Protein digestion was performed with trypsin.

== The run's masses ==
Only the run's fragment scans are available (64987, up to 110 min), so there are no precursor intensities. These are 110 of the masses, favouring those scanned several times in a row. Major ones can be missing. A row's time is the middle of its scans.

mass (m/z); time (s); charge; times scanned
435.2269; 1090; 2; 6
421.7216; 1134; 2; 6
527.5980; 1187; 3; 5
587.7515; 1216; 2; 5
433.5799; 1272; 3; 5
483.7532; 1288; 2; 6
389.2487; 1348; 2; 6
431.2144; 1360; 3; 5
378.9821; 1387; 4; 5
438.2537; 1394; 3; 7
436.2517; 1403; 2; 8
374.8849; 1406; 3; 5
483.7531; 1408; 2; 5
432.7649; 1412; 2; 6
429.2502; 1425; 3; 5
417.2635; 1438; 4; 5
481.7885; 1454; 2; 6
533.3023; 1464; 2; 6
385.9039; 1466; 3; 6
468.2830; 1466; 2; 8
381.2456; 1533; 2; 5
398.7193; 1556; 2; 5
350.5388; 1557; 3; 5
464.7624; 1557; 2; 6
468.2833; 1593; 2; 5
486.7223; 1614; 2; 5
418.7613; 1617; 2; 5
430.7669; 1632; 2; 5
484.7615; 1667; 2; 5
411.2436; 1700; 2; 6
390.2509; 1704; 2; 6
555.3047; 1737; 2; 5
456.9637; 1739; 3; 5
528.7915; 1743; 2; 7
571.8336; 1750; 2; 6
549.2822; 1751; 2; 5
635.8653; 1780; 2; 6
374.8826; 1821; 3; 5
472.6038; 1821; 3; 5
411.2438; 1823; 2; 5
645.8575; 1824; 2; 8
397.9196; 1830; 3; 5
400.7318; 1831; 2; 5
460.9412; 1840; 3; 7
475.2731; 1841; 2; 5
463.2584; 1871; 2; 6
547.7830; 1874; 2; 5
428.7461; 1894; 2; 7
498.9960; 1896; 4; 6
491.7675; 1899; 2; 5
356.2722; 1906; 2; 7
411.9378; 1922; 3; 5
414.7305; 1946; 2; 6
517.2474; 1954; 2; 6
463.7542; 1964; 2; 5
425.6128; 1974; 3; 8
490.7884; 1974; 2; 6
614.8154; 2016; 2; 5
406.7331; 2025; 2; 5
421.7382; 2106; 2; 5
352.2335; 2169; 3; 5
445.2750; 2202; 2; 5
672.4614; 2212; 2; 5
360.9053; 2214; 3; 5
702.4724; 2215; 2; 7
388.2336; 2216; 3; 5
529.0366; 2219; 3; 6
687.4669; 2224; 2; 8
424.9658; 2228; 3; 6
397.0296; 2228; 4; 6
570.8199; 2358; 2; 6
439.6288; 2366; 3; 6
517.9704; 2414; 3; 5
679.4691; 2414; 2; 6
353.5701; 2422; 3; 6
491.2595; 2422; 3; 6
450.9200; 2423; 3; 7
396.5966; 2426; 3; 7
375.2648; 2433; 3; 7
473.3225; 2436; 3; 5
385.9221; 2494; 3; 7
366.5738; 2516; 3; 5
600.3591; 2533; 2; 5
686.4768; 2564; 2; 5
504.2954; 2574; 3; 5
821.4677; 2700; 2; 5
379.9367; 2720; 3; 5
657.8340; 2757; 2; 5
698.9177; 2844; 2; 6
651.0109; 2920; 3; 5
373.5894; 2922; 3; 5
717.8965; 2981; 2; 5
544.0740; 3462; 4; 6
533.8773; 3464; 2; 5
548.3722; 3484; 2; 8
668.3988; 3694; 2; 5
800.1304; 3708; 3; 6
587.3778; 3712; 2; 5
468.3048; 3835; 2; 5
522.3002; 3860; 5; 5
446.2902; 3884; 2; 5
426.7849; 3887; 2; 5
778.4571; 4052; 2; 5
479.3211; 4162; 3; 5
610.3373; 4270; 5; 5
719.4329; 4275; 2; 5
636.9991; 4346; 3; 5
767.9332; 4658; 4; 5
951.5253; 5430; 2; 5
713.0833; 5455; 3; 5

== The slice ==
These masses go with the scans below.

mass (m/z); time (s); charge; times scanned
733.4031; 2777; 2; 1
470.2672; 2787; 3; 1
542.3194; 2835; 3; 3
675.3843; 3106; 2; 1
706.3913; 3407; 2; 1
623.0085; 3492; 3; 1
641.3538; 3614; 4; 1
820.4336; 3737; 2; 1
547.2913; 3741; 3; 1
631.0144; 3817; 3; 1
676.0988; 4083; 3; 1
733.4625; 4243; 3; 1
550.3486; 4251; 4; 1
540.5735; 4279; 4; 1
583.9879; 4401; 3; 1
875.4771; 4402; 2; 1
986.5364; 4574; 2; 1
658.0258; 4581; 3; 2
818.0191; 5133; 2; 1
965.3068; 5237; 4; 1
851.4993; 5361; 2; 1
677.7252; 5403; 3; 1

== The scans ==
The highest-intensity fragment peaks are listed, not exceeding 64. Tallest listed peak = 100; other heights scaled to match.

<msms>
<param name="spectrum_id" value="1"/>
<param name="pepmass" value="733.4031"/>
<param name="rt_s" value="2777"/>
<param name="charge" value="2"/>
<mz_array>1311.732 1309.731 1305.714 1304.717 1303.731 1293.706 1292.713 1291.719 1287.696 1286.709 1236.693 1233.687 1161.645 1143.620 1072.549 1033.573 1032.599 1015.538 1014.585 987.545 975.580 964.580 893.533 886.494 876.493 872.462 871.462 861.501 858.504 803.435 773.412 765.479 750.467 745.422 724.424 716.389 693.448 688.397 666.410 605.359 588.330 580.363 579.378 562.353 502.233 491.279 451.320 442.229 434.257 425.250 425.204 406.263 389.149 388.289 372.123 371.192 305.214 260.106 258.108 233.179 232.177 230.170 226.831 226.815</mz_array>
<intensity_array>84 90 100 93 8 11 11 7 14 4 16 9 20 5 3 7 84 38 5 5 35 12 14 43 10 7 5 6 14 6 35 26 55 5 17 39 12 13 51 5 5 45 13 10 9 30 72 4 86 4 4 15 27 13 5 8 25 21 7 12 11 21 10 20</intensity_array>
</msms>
Putative peptide: MQELAQVSQK(tmtpro)
Confidence: 99%
Other candidates: none found
Peak assignments: b2 260.106, whole tag 305.214, b3-NH3 372.123, b3 389.149, y1 451.320, b4 502.233, y2-NH3 562.353, y2 579.378, y3 666.410, y4 765.479, y5 893.533, y6 964.580

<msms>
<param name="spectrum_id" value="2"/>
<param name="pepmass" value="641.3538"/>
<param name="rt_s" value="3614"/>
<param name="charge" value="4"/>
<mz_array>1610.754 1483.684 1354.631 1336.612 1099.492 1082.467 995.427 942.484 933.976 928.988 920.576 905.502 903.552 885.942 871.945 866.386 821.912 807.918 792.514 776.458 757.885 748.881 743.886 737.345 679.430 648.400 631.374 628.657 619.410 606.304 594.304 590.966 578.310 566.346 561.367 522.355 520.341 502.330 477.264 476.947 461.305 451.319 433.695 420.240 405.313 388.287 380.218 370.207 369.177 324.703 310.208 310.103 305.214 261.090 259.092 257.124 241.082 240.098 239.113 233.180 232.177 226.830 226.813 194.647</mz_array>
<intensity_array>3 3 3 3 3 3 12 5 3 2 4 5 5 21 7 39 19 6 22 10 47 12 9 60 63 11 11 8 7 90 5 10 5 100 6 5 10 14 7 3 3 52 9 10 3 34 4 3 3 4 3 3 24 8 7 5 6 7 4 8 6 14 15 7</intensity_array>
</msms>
Putative peptide: (tmtpro)-DGEMEESK(tmtpro)QQLIDK(tmtpro)
Confidence: 99%
Other candidates: none found
Peak assignments: internal EE-H2O 241.082, internal QQ 257.124, internal EE 259.092, internal EM 261.090, whole tag 305.214, internal QQL 370.207, b1 420.240, y1 451.319, b2 477.264, internal SK(tmtpro)-H2O 502.330, internal SK(tmtpro) 520.341, internal K(tmtpro)Q 561.367, y2 566.346, a3 578.310, b3 606.304, internal SK(tmtpro)Q 648.400, y3 679.430, b4 737.345, b8-H2O^2 748.881, b8^2 757.885, internal SK(tmtpro)QQ 776.458, y4 792.514, b9^2 821.912, b5 866.386, b10^2 885.942, y5-NH3 903.552, y5 920.576, b11-NH3^2 933.976, b11^2 942.484, b6 995.427, b7 1082.467

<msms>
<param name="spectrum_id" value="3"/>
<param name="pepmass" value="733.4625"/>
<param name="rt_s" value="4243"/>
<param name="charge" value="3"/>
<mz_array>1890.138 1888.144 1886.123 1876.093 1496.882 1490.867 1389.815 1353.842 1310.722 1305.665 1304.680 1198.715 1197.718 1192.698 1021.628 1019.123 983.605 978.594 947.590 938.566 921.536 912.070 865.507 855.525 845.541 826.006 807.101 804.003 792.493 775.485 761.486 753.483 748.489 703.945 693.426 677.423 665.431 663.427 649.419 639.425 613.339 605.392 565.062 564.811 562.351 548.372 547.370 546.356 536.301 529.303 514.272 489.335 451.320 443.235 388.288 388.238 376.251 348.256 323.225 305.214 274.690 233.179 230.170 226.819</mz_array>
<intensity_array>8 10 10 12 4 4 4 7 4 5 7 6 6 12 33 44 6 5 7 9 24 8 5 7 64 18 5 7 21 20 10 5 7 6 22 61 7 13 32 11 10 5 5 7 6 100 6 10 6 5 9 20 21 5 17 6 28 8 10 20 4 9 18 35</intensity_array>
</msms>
Putative peptide: (tmtpro)-ALGFVEK(tmtpro)PVTPK(tmtpro)
Confidence: 99%
Other candidates: none found
Peak assignments: y2^2 274.690, whole tag 305.214, a1 348.256, b1 376.251, y1 451.320, b2 489.335, b3 546.356, y2 548.372, internal EK(tmtpro) 562.351, y6^2 639.425, y3 649.419, a4 665.431, b7^2 677.423, b4 693.426, y7^2 703.945, y4 748.489, y8^2 753.483, b9^2 775.485, b5 792.493, b10^2 826.006, y5 845.541, y10^2 855.525, y11^2 912.070, b6 921.536, b7 1353.842

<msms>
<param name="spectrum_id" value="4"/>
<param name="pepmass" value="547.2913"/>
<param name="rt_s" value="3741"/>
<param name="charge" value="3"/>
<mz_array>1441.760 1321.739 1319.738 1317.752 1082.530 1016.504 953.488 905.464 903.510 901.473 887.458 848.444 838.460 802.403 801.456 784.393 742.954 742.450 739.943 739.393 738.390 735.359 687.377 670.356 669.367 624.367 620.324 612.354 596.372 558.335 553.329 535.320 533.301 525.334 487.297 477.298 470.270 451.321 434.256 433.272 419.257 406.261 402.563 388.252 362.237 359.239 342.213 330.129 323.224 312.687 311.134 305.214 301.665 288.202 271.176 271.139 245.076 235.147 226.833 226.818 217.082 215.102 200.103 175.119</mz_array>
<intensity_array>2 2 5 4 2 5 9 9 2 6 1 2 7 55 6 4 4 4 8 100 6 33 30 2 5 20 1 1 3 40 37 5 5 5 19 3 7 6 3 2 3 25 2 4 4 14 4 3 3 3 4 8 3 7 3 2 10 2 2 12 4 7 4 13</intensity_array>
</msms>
Putative peptide: (tmtpro)-TFADVDEAQALR
Confidence: 99%
Other candidates: none found
Peak assignments: y1 175.119, internal AQ 200.103, internal DV 215.102, internal DE-CO 217.082, internal DE 245.076, internal AQA 271.139, y2-NH3 271.176, y2 288.202, whole tag 305.214, internal DVD 330.129, y3-NH3 342.213, y3 359.239, b1 406.261, y4-NH3 470.270, y4 487.297, a2 525.334, b2-H2O 535.320, b2 553.329, y5 558.335, a3 596.372, b3 624.367, y6-H2O 669.367, y6-NH3 670.356, y6 687.377, b4 739.393, y7-H2O 784.393, y7 802.403, b5 838.460, y8 901.473, b6 953.488, y9 1016.504, b7 1082.530

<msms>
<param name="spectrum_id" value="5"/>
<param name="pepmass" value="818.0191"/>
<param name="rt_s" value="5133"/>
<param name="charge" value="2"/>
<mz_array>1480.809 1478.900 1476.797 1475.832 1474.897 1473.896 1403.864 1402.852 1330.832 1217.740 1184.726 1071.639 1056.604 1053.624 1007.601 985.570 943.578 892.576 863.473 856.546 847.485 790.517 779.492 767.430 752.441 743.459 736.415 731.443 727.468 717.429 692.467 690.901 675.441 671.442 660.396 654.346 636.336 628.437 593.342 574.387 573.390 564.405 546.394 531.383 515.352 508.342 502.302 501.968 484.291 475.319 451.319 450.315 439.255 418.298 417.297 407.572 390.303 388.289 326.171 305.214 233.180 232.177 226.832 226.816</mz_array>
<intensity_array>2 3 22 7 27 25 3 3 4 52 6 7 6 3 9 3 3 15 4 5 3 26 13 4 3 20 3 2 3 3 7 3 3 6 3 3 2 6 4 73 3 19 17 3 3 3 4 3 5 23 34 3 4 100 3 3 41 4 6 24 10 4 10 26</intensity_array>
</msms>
Putative peptide: (tmtpro)-LPIDLSQLK(tmtpro)
Confidence: 99%
Other candidates: none found
Peak assignments: whole tag 305.214, internal PID 326.171, a1 390.303, b1 418.298, internal PIDL 439.255, y1 451.319, b2 515.352, y2-H2O 546.394, y2 564.405, b3 628.437, internal PIDLSQ 654.346, y3-NH3 675.441, y3 692.467, b4 743.459, y4 779.492, b5 856.546, y5 892.576, b6 943.578, y6 1007.601, b7-H2O 1053.624, b7 1071.639, b8 1184.726, y8 1217.740

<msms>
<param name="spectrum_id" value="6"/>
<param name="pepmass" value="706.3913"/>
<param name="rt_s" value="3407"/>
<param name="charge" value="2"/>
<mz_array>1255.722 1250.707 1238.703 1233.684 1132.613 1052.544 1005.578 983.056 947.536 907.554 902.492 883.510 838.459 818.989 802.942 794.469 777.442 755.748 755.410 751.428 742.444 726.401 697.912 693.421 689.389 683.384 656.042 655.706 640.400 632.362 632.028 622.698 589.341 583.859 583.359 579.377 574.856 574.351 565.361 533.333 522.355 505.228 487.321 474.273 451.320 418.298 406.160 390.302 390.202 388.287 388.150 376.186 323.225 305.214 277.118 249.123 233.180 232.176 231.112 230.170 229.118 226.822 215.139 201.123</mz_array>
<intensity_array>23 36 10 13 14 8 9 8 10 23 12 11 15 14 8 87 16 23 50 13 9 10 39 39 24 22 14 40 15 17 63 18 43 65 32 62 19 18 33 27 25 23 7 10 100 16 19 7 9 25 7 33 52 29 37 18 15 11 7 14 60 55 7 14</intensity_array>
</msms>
Putative peptide: VEFEITNGAK(tmtpro)
Confidence: 99%
Other candidates: none found
Peak assignments: a2 201.123, b2 229.118, whole tag 305.214, b3 376.186, internal EFE-H2O 388.150, internal FEI 390.202, internal EFE 406.160, y1 451.320, b4 505.228, y2 522.355, y3 579.377, y4 693.421, y5-NH3 777.442, y5 794.469, y6 907.554

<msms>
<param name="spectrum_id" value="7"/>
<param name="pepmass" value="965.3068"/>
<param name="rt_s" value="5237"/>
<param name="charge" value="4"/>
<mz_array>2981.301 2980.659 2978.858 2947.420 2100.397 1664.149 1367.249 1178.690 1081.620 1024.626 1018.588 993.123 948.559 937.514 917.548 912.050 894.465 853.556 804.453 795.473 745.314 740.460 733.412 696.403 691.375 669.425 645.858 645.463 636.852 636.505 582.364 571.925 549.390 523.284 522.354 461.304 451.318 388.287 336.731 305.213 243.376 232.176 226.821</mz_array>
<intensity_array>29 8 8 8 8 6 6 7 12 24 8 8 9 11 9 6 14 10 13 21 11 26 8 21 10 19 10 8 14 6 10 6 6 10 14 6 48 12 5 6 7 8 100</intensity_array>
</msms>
Putative peptide: (tmtpro)-M(ox)APALLTGNTIVIK(tmtpro)PSEFTPNNAIAFAK(tmtpro)
Confidence: 90%
Other candidates: none found
Peak assignments: whole tag 305.213, y1 451.318, y2 522.354, b2 523.284, internal VIK(tmtpro) 645.463, y3 669.425, b4 691.375, y4 740.460, b5 804.453, y5 853.556, b6 917.548, b7 1018.588, b14^2 1024.626, y16^2 1178.690

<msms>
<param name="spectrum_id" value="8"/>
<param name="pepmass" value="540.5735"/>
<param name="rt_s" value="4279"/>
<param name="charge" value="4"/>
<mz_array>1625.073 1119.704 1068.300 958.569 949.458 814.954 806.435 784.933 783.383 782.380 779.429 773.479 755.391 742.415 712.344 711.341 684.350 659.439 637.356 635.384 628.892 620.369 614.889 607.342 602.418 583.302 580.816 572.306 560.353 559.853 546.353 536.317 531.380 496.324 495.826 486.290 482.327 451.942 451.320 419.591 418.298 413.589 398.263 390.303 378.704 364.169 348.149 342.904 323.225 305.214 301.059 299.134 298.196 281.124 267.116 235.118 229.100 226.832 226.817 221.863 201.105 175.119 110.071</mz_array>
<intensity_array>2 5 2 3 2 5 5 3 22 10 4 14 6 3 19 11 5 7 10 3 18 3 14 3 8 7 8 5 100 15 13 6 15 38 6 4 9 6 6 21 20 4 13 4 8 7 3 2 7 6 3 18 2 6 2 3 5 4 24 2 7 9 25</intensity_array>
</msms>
Putative peptide: (tmtpro)-IIAGNIINFSREPVRR
Confidence: 99%
Other candidates: none found
Peak assignments: y1 175.119, whole tag 305.214, a1 390.303, b1 418.298, b2 531.380, parent-NH3^4 536.317, y9-NH3^2 572.306, y9^2 580.816, b3 602.418, y10^2 637.356, b4 659.439, y12-NH3^2 742.415, b5 773.479, y13^2 779.429, y14-NH3^2 806.435, y14^2 814.954

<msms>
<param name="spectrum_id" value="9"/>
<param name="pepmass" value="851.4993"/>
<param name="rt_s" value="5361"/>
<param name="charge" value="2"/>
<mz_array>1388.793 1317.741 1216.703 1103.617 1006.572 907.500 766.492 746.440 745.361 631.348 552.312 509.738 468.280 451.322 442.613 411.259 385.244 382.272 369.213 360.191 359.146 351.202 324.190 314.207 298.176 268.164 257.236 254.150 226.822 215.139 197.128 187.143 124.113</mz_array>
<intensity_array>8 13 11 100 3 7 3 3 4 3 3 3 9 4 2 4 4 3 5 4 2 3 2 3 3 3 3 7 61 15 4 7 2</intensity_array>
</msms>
Putative peptide: TLVATLPVYLNALTGR
Confidence: 99%
Other candidates: none found
Peak assignments: a2 187.143, b2-H2O 197.128, b2 215.139, b3 314.207, internal PVY 360.191, b4 385.244, internal TLPV 411.259, b5-H2O 468.280, y10^2 552.312, y6 631.348, y8 907.500, y9 1006.572, y10 1103.617, y11 1216.703, y12 1317.741, y13 1388.793

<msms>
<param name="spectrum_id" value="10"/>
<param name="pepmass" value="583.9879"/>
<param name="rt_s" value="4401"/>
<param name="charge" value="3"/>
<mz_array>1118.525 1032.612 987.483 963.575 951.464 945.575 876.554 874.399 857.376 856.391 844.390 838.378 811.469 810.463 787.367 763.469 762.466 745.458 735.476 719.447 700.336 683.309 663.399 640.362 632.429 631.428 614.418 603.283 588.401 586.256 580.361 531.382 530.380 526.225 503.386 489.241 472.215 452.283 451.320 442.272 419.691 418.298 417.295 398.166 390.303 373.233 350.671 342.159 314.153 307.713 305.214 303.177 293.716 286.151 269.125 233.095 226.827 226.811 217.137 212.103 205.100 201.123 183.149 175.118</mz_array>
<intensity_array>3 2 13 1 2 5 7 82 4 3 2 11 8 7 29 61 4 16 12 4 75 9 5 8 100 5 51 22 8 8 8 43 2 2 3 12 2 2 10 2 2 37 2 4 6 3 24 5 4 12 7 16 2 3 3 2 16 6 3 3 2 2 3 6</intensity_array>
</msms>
Putative peptide: (tmtpro)-LITMISSPNGEQR
Confidence: 65%
Other candidates: (tmtpro)-LITMLSSPNGEQR [35%]
The sequence fits with Ile and with Leu.
Peak assignments for the leading candidate: y1 175.118, internal IS 201.123, internal TM-CO 205.100, internal PN 212.103, internal TM 233.095, internal PNG 269.125, y2-NH3 286.151, y2 303.177, whole tag 305.214, y6-NH3^2 342.159, y6^2 350.671, a1 390.303, internal PNGE 398.166, b1 418.298, y4-NH3 472.215, y4 489.241, a2 503.386, internal PNGEQ 526.225, b2 531.382, y5-NH3 586.256, y5 603.283, b3-H2O 614.418, b3 632.429, y6-NH3 683.309, y6 700.336, a4 735.476, b4-H2O 745.458, b4 763.469, y7 787.367, y8-H2O 856.391, y8-NH3 857.376, y8 874.399, b5 876.554, b6-H2O 945.575, b6 963.575, y9 987.483, b7-H2O 1032.612, y10 1118.525

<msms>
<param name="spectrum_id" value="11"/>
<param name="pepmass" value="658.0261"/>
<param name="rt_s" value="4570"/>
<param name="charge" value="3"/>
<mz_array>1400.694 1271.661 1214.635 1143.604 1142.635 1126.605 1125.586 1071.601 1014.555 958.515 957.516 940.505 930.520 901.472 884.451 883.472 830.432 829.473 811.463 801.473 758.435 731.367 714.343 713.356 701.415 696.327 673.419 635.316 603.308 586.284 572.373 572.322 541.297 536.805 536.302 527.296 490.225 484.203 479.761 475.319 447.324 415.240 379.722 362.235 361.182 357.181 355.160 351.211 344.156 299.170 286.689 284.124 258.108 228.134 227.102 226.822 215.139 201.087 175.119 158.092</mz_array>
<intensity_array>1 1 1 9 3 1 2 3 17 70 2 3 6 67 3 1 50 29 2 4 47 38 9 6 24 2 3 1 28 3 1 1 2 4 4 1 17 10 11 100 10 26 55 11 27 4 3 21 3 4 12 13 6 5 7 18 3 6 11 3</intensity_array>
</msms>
Putative peptide: (tmtpro)-GLPEGAEIAVQLEGER
Confidence: 99%
Other candidates: none found
Peak assignments: y1-NH3 158.092, y1 175.119, internal AE 201.087, internal PE 227.102, internal VQ 228.134, internal EGA 258.108, internal PEG 284.124, internal AVQ 299.170, y3-NH3 344.156, internal PEGA 355.160, y6-H2O^2 357.181, y3 361.182, b1 362.235, a2 447.324, b2 475.319, internal PEGAE 484.203, y4 490.225, b3 572.373, y5-NH3 586.284, y5 603.308, a4 673.419, b4 701.415, y6-H2O 713.356, y6-NH3 714.343, y6 731.367, b5 758.435, a6 801.473, b6-H2O 811.463, b6 829.473, y7 830.432, y8-NH3 884.451, y8 901.472, a7 930.520, b7-H2O 940.505, b7 958.515, y9 1014.555, b8 1071.601, y10-H2O 1125.586, b9 1142.635, y10 1143.604, y11 1214.635, y12 1271.661, y13 1400.694

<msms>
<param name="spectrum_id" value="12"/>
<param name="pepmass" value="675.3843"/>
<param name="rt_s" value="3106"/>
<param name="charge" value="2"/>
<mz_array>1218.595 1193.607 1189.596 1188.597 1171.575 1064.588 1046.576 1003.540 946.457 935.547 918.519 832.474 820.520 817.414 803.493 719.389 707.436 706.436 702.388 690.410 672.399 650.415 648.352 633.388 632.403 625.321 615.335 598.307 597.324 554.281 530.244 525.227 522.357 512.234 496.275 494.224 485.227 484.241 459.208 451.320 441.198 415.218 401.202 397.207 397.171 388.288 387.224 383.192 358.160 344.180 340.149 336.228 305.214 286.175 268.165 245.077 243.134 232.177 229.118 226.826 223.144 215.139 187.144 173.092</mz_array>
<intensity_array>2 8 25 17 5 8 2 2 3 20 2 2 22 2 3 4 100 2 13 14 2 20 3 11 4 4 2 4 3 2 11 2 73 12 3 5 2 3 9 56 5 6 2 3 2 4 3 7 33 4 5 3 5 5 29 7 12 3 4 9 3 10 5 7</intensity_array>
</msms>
Putative peptide: ATLEDLGQAK(tmtpro)
Confidence: 99%
Other candidates: none found
Peak assignments: b2 173.092, internal TL-CO 187.144, internal TL 215.139, internal DL 229.118, internal LE 243.134, internal ED 245.077, b3-H2O 268.165, b3 286.175, whole tag 305.214, internal LED-H2O 340.149, internal TLE 344.180, internal LED 358.160, a4 387.224, b4-H2O 397.207, b4 415.218, y1 451.320, internal TLED 459.208, b5-H2O 512.234, y2 522.357, b5 530.244, b6-H2O 625.321, y3-H2O 632.403, y3-NH3 633.388, y3 650.415, y4-NH3 690.410, y4 707.436, y5-NH3 803.493, y5 820.520, y6-NH3 918.519, y6 935.547, y7-H2O 1046.576, y7 1064.588

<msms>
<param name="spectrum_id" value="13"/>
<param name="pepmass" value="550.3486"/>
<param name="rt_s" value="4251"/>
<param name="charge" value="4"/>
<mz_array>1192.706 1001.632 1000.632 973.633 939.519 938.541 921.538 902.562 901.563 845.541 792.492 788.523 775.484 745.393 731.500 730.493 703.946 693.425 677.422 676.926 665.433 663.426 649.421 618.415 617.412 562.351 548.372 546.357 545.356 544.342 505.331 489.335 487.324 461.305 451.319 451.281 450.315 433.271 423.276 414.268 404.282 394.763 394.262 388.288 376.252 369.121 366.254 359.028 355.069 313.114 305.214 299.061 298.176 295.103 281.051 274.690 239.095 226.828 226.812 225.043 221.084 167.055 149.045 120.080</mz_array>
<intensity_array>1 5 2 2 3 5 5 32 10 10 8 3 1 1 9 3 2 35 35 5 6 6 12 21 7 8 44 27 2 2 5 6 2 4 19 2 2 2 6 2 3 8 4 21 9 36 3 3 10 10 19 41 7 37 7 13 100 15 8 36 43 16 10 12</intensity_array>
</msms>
Same neutral mass as scan 3, at another charge and at about the same time. Recurring here: that scan's b7^2, b9^2, y1, y2, y2^2, y3, y5 and y7^2.
Putative peptide: (tmtpro)-ALGFVEK(tmtpro)PVTPK(tmtpro)
Confidence: 99%
Other candidates: none found
Peak assignments: Imm-F 120.080, y2^2 274.690, internal PVT 298.176, whole tag 305.214, b1 376.252, y5-H2O^2 414.268, y5^2 423.276, y1 451.319, b2 489.335, b3 546.357, y2 548.372, y3 649.421, a4 665.433, b7^2 677.422, b4 693.425, y7^2 703.946, b9^2 775.484, b5 792.492, y5 845.541, b6 921.538

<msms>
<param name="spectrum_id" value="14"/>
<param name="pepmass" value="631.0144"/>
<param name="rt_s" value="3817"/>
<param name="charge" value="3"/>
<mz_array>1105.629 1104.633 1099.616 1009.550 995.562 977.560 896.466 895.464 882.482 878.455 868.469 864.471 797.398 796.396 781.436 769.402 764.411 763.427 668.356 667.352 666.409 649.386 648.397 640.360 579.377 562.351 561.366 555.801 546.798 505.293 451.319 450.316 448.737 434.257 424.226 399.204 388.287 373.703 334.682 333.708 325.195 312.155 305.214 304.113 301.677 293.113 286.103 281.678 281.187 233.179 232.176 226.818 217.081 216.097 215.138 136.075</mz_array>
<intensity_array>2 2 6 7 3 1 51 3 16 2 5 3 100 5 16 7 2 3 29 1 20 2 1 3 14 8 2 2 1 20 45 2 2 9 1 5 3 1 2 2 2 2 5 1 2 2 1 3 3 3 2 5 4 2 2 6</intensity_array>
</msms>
Putative peptide: (tmtpro)-EAYEVLTDSQK(tmtpro)
Confidence: 99%
Other candidates: none found
Peak assignments: Imm-Y 136.075, internal LT 215.138, internal SQ 216.097, internal TD 217.081, y2-NH3^2 281.678, internal TDS-H2O 286.103, internal YE 293.113, internal TDS 304.113, whole tag 305.214, y3-NH3^2 325.195, y3^2 333.708, b1 434.257, y1 451.319, b2 505.293, y2-H2O 561.366, y2-NH3 562.351, y2 579.377, a3 640.360, y3-H2O 648.397, y3-NH3 649.386, y3 666.409, b3 668.356, y4-H2O 763.427, y4-NH3 764.411, a4 769.402, y4 781.436, b4 797.398, y5-H2O 864.471, a5 868.469, b5-H2O 878.455, y5 882.482, b5 896.466, y6-H2O 977.560, y6 995.562, b6 1009.550

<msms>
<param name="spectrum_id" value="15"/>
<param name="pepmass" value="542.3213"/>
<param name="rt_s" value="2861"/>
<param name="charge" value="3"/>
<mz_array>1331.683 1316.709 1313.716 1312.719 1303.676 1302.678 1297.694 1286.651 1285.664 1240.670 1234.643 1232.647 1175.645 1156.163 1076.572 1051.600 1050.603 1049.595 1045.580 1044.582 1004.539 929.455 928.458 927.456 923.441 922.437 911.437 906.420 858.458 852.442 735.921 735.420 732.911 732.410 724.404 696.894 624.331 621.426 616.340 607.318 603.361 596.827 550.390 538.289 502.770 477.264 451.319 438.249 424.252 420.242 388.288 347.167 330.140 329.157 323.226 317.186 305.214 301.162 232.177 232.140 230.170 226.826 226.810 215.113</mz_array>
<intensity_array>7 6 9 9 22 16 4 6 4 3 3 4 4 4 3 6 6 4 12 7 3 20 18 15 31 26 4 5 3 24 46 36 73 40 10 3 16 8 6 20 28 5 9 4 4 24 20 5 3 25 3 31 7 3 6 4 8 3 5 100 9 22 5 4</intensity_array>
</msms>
Putative peptide: (tmtpro)-N(deam)GRIEEAVK(tmtpro)
Confidence: 99%
Other candidates: none found
Peak assignments: whole tag 305.214, b3^2 317.186, b1 420.242, b5^2 438.249, y1 451.319, b2 477.264, b6^2 502.770, b7^2 538.289, y2 550.390, y8^2 603.361, b3-NH3 616.340, y3 621.426, b5-NH3 858.458, b6 1004.539

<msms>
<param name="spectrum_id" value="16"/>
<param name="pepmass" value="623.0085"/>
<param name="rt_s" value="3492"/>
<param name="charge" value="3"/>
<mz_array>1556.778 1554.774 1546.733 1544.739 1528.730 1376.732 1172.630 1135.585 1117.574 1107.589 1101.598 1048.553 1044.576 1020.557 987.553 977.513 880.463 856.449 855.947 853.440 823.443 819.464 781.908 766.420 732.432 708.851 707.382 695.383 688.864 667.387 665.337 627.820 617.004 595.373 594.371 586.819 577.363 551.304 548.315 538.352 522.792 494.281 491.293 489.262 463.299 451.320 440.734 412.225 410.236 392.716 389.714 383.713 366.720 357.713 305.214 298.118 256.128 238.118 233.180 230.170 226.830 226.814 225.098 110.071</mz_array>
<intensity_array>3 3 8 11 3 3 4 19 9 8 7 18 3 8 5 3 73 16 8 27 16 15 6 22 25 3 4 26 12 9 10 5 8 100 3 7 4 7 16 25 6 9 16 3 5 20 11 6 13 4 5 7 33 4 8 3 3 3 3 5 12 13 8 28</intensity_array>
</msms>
Putative peptide: (tmtpro)-WGFAGGPASHGSK(tmtpro)
Confidence: 99%
Other candidates: none found
Peak assignments: Imm-H 110.071, internal SH 225.098, internal PAS-H2O 238.118, internal PAS 256.128, whole tag 305.214, y4-H2O^2 357.713, y4^2 366.720, y5^2 410.236, y1 451.320, a1 463.299, b1 491.293, y7^2 494.281, y8^2 522.792, y2 538.352, b2 548.315, y9^2 551.304, y3-H2O 577.363, y10^2 586.819, y3 595.373, parent-H2O^3 617.004, b10-H2O^2 627.820, b11^2 665.337, a3 667.387, y12^2 688.864, b3 695.383, b12^2 708.851, y4 732.432, b4 766.420, y5 819.464, b5 823.443, b6 880.463, b7 977.513, y7 987.553, a8 1020.557, y8 1044.576, b8 1048.553, y9 1101.598, a9 1107.589, b9-H2O 1117.574, b9 1135.585, y10 1172.630, y12 1376.732

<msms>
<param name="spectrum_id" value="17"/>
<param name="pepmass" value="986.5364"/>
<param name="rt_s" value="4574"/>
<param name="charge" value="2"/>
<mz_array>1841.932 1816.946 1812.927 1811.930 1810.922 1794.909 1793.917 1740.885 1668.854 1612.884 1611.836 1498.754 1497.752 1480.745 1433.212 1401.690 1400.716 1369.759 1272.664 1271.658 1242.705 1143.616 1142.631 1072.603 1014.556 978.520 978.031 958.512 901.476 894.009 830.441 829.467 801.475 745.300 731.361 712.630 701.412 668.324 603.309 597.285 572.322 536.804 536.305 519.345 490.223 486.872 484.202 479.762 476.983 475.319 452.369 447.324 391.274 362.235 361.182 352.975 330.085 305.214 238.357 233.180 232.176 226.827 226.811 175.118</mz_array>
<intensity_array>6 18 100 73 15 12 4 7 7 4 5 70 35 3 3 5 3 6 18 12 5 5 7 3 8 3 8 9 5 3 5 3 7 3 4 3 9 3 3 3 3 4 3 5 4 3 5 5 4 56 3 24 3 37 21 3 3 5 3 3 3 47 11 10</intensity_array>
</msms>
Same neutral mass as scan 11, in a different charge state and at about the same time. Recurring here: scan 11's y4, y5, y6, y7, y8, y9, y12 and y13.
Putative peptide: (tmtpro)-GLPEGAEIAVQLEGER
Confidence: 99%
Other candidates: none found
Peak assignments: y1 175.118, whole tag 305.214, y3 361.182, b1 362.235, a2 447.324, b2 475.319, internal PEGAE 484.202, y4 490.223, internal PEGAEI 597.285, y5 603.309, b4 701.412, y6 731.361, a6 801.475, b6 829.467, y7 830.441, y8 901.476, b7 958.512, parent-NH3^2 978.031, y9 1014.556, b9 1142.631, y12 1271.658, y12 isotope 1272.664, b11 1369.759, y13 1400.716, y14-NH3 1480.745, y14 1497.752

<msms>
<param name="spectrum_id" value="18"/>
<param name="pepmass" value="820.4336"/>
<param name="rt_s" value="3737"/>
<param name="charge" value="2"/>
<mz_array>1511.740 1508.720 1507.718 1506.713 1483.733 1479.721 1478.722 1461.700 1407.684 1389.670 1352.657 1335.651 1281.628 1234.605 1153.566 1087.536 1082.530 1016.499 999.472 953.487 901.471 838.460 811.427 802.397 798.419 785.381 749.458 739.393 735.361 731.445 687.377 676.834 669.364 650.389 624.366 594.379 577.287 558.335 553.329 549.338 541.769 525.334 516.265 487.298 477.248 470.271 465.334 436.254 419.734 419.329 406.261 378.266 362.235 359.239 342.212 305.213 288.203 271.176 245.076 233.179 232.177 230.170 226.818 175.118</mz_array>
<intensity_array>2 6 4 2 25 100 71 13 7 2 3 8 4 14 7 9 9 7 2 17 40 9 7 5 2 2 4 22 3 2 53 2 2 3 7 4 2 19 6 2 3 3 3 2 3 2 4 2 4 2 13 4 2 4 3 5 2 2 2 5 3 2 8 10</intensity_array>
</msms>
The same neutral mass as scan 4, at another charge and at about the same time. Shared peaks include scan 4's y2, y3, y4, y5, y6, y7, y8 and y9.
Putative peptide: (tmtpro)-TFADVDEAQALR
Confidence: 99%
Other candidates: none found
Peak assignments: y1 175.118, internal DE 245.076, y2-NH3 271.176, y2 288.203, whole tag 305.213, y3-NH3 342.212, y3 359.239, a1 378.266, b1 406.261, y4-NH3 470.271, y4 487.298, a2 525.334, b2 553.329, y5 558.335, b3 624.366, y6-H2O 669.364, y6 687.377, b4 739.393, y7-NH3 785.381, y7 802.397, parent-H2O^2 811.427, b5 838.460, y8 901.471, b6 953.487, y9-NH3 999.472, y9 1016.499, b7 1082.530, y10 1087.536, b8 1153.566, y11 1234.605, b9 1281.628, b10 1352.657

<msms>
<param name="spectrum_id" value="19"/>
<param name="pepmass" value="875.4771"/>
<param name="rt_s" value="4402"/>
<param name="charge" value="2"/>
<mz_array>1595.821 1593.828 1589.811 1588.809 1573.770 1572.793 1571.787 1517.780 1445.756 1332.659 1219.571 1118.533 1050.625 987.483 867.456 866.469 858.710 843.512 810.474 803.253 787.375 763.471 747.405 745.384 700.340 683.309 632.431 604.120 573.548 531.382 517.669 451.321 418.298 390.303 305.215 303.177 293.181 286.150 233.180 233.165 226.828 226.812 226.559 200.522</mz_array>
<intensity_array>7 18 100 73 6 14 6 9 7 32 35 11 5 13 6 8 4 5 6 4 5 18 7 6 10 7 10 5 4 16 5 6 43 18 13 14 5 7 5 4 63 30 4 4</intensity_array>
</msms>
Putative peptide: (tmtpro)-LITMISSPNGEQR
Confidence: 65%
Other candidates: (tmtpro)-LITMLSSPNGEQR [35%]
The sequence fits with Ile and with Leu.
Peak assignments for the leading candidate: y2-NH3 286.150, y2 303.177, whole tag 305.215, a1 390.303, b1 418.298, b2 531.382, b3 632.431, y6-NH3 683.309, y6 700.340, b4 763.471, y7 787.375, parent-H2O^2 866.469, y9 987.483, b7 1050.625, y10 1118.533, y11 1219.571, y12 1332.659

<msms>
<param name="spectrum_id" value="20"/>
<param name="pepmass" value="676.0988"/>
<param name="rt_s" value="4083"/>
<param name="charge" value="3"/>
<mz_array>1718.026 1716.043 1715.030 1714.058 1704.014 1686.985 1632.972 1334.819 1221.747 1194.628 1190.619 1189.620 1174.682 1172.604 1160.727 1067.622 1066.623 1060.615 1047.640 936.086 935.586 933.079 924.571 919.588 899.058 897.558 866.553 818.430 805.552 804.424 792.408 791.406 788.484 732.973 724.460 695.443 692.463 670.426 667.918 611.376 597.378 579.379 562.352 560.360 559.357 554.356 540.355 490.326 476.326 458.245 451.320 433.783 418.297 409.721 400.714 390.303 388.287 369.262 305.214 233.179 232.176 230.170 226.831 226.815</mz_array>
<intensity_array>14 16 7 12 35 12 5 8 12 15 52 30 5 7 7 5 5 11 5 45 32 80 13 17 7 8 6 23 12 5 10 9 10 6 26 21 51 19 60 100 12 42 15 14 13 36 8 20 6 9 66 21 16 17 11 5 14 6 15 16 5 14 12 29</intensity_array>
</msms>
Putative peptide: (tmtpro)-K(tmtpro)ELQNILQK(tmtpro)
Confidence: 99%
Other candidates: none found
Peak assignments: whole tag 305.214, b1^2 369.262, b2^2 433.783, y1 451.320, b3^2 490.326, b4^2 554.356, y2-NH3 562.352, y2 579.379, b5^2 611.376, b6^2 667.918, parent-NH3^3 670.426, y3 692.463, b7^2 724.460, b8^2 788.484, y4 805.552, b2 866.553, y5 919.588, y6 1047.640, y7 1160.727, b5 1221.747, b6 1334.819

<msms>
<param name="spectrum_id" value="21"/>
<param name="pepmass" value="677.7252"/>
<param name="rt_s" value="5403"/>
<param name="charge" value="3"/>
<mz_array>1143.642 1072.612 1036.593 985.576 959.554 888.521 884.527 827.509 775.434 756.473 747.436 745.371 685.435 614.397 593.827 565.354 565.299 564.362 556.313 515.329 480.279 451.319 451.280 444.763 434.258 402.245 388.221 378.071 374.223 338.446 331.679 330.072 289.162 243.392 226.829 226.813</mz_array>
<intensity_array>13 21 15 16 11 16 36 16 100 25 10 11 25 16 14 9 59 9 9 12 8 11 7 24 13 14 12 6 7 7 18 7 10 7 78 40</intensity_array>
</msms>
Putative peptide: (tmtpro)-EMPILASTGAAAVLLGGR
Confidence: 99%
Other candidates: none found
Peak assignments: y3 289.162, y4 402.245, b1 434.258, y5 515.329, b2 565.299, y6 614.397, y7 685.435, a4 747.436, y8 756.473, b4 775.434, y9 827.509, y10 884.527, b5 888.521, b6 959.554, y11 985.576, y12 1072.612, y13 1143.642

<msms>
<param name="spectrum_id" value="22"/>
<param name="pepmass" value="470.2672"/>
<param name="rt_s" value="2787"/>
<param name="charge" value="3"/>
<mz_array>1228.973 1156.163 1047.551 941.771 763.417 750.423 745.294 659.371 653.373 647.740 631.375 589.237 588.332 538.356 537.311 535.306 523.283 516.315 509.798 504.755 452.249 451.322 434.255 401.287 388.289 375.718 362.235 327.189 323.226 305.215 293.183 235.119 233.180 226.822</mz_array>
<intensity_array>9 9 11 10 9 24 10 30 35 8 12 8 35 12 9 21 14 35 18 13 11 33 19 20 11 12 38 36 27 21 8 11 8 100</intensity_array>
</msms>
Putative peptide: (tmtpro)-GPEAPHDILR
Confidence: 99%
Other candidates: none found
Peak assignments: internal PH 235.119, whole tag 305.215, y5^2 327.189, b1 362.235, y6^2 375.718, y3 401.287, b7^2 504.755, y4 516.315, b3 588.332, a4 631.375, y5 653.373, b4 659.371, y6 750.423, y9 1047.551

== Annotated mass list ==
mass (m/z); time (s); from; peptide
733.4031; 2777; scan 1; MQELAQVSQK(tmtpro)
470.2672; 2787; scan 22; (tmtpro)-GPEAPHDILR
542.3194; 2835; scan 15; (tmtpro)-N(deam)GRIEEAVK(tmtpro)
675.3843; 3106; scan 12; ATLEDLGQAK(tmtpro)
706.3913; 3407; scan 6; VEFEITNGAK(tmtpro)
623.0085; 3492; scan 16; (tmtpro)-WGFAGGPASHGSK(tmtpro)
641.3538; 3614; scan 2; (tmtpro)-DGEMEESK(tmtpro)QQLIDK(tmtpro)
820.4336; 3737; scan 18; (tmtpro)-TFADVDEAQALR
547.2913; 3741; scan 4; (tmtpro)-TFADVDEAQALR
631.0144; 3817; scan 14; (tmtpro)-EAYEVLTDSQK(tmtpro)
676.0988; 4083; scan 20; (tmtpro)-K(tmtpro)ELQNILQK(tmtpro)
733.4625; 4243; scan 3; (tmtpro)-ALGFVEK(tmtpro)PVTPK(tmtpro)
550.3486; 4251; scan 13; (tmtpro)-ALGFVEK(tmtpro)PVTPK(tmtpro)
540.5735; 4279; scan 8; (tmtpro)-IIAGNIINFSREPVRR
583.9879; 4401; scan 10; (tmtpro)-LITMISSPNGEQR (I or L uncertain)
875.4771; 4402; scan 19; (tmtpro)-LITMISSPNGEQR (I or L uncertain)
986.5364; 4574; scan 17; (tmtpro)-GLPEGAEIAVQLEGER
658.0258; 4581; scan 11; (tmtpro)-GLPEGAEIAVQLEGER
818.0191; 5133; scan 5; (tmtpro)-LPIDLSQLK(tmtpro)
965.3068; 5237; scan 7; (tmtpro)-M(ox)APALLTGNTIVIK(tmtpro)PSEFTPNNAIAFAK(tmtpro)
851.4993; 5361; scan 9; TLVATLPVYLNALTGR
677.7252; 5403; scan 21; (tmtpro)-EMPILASTGAAAVLLGGR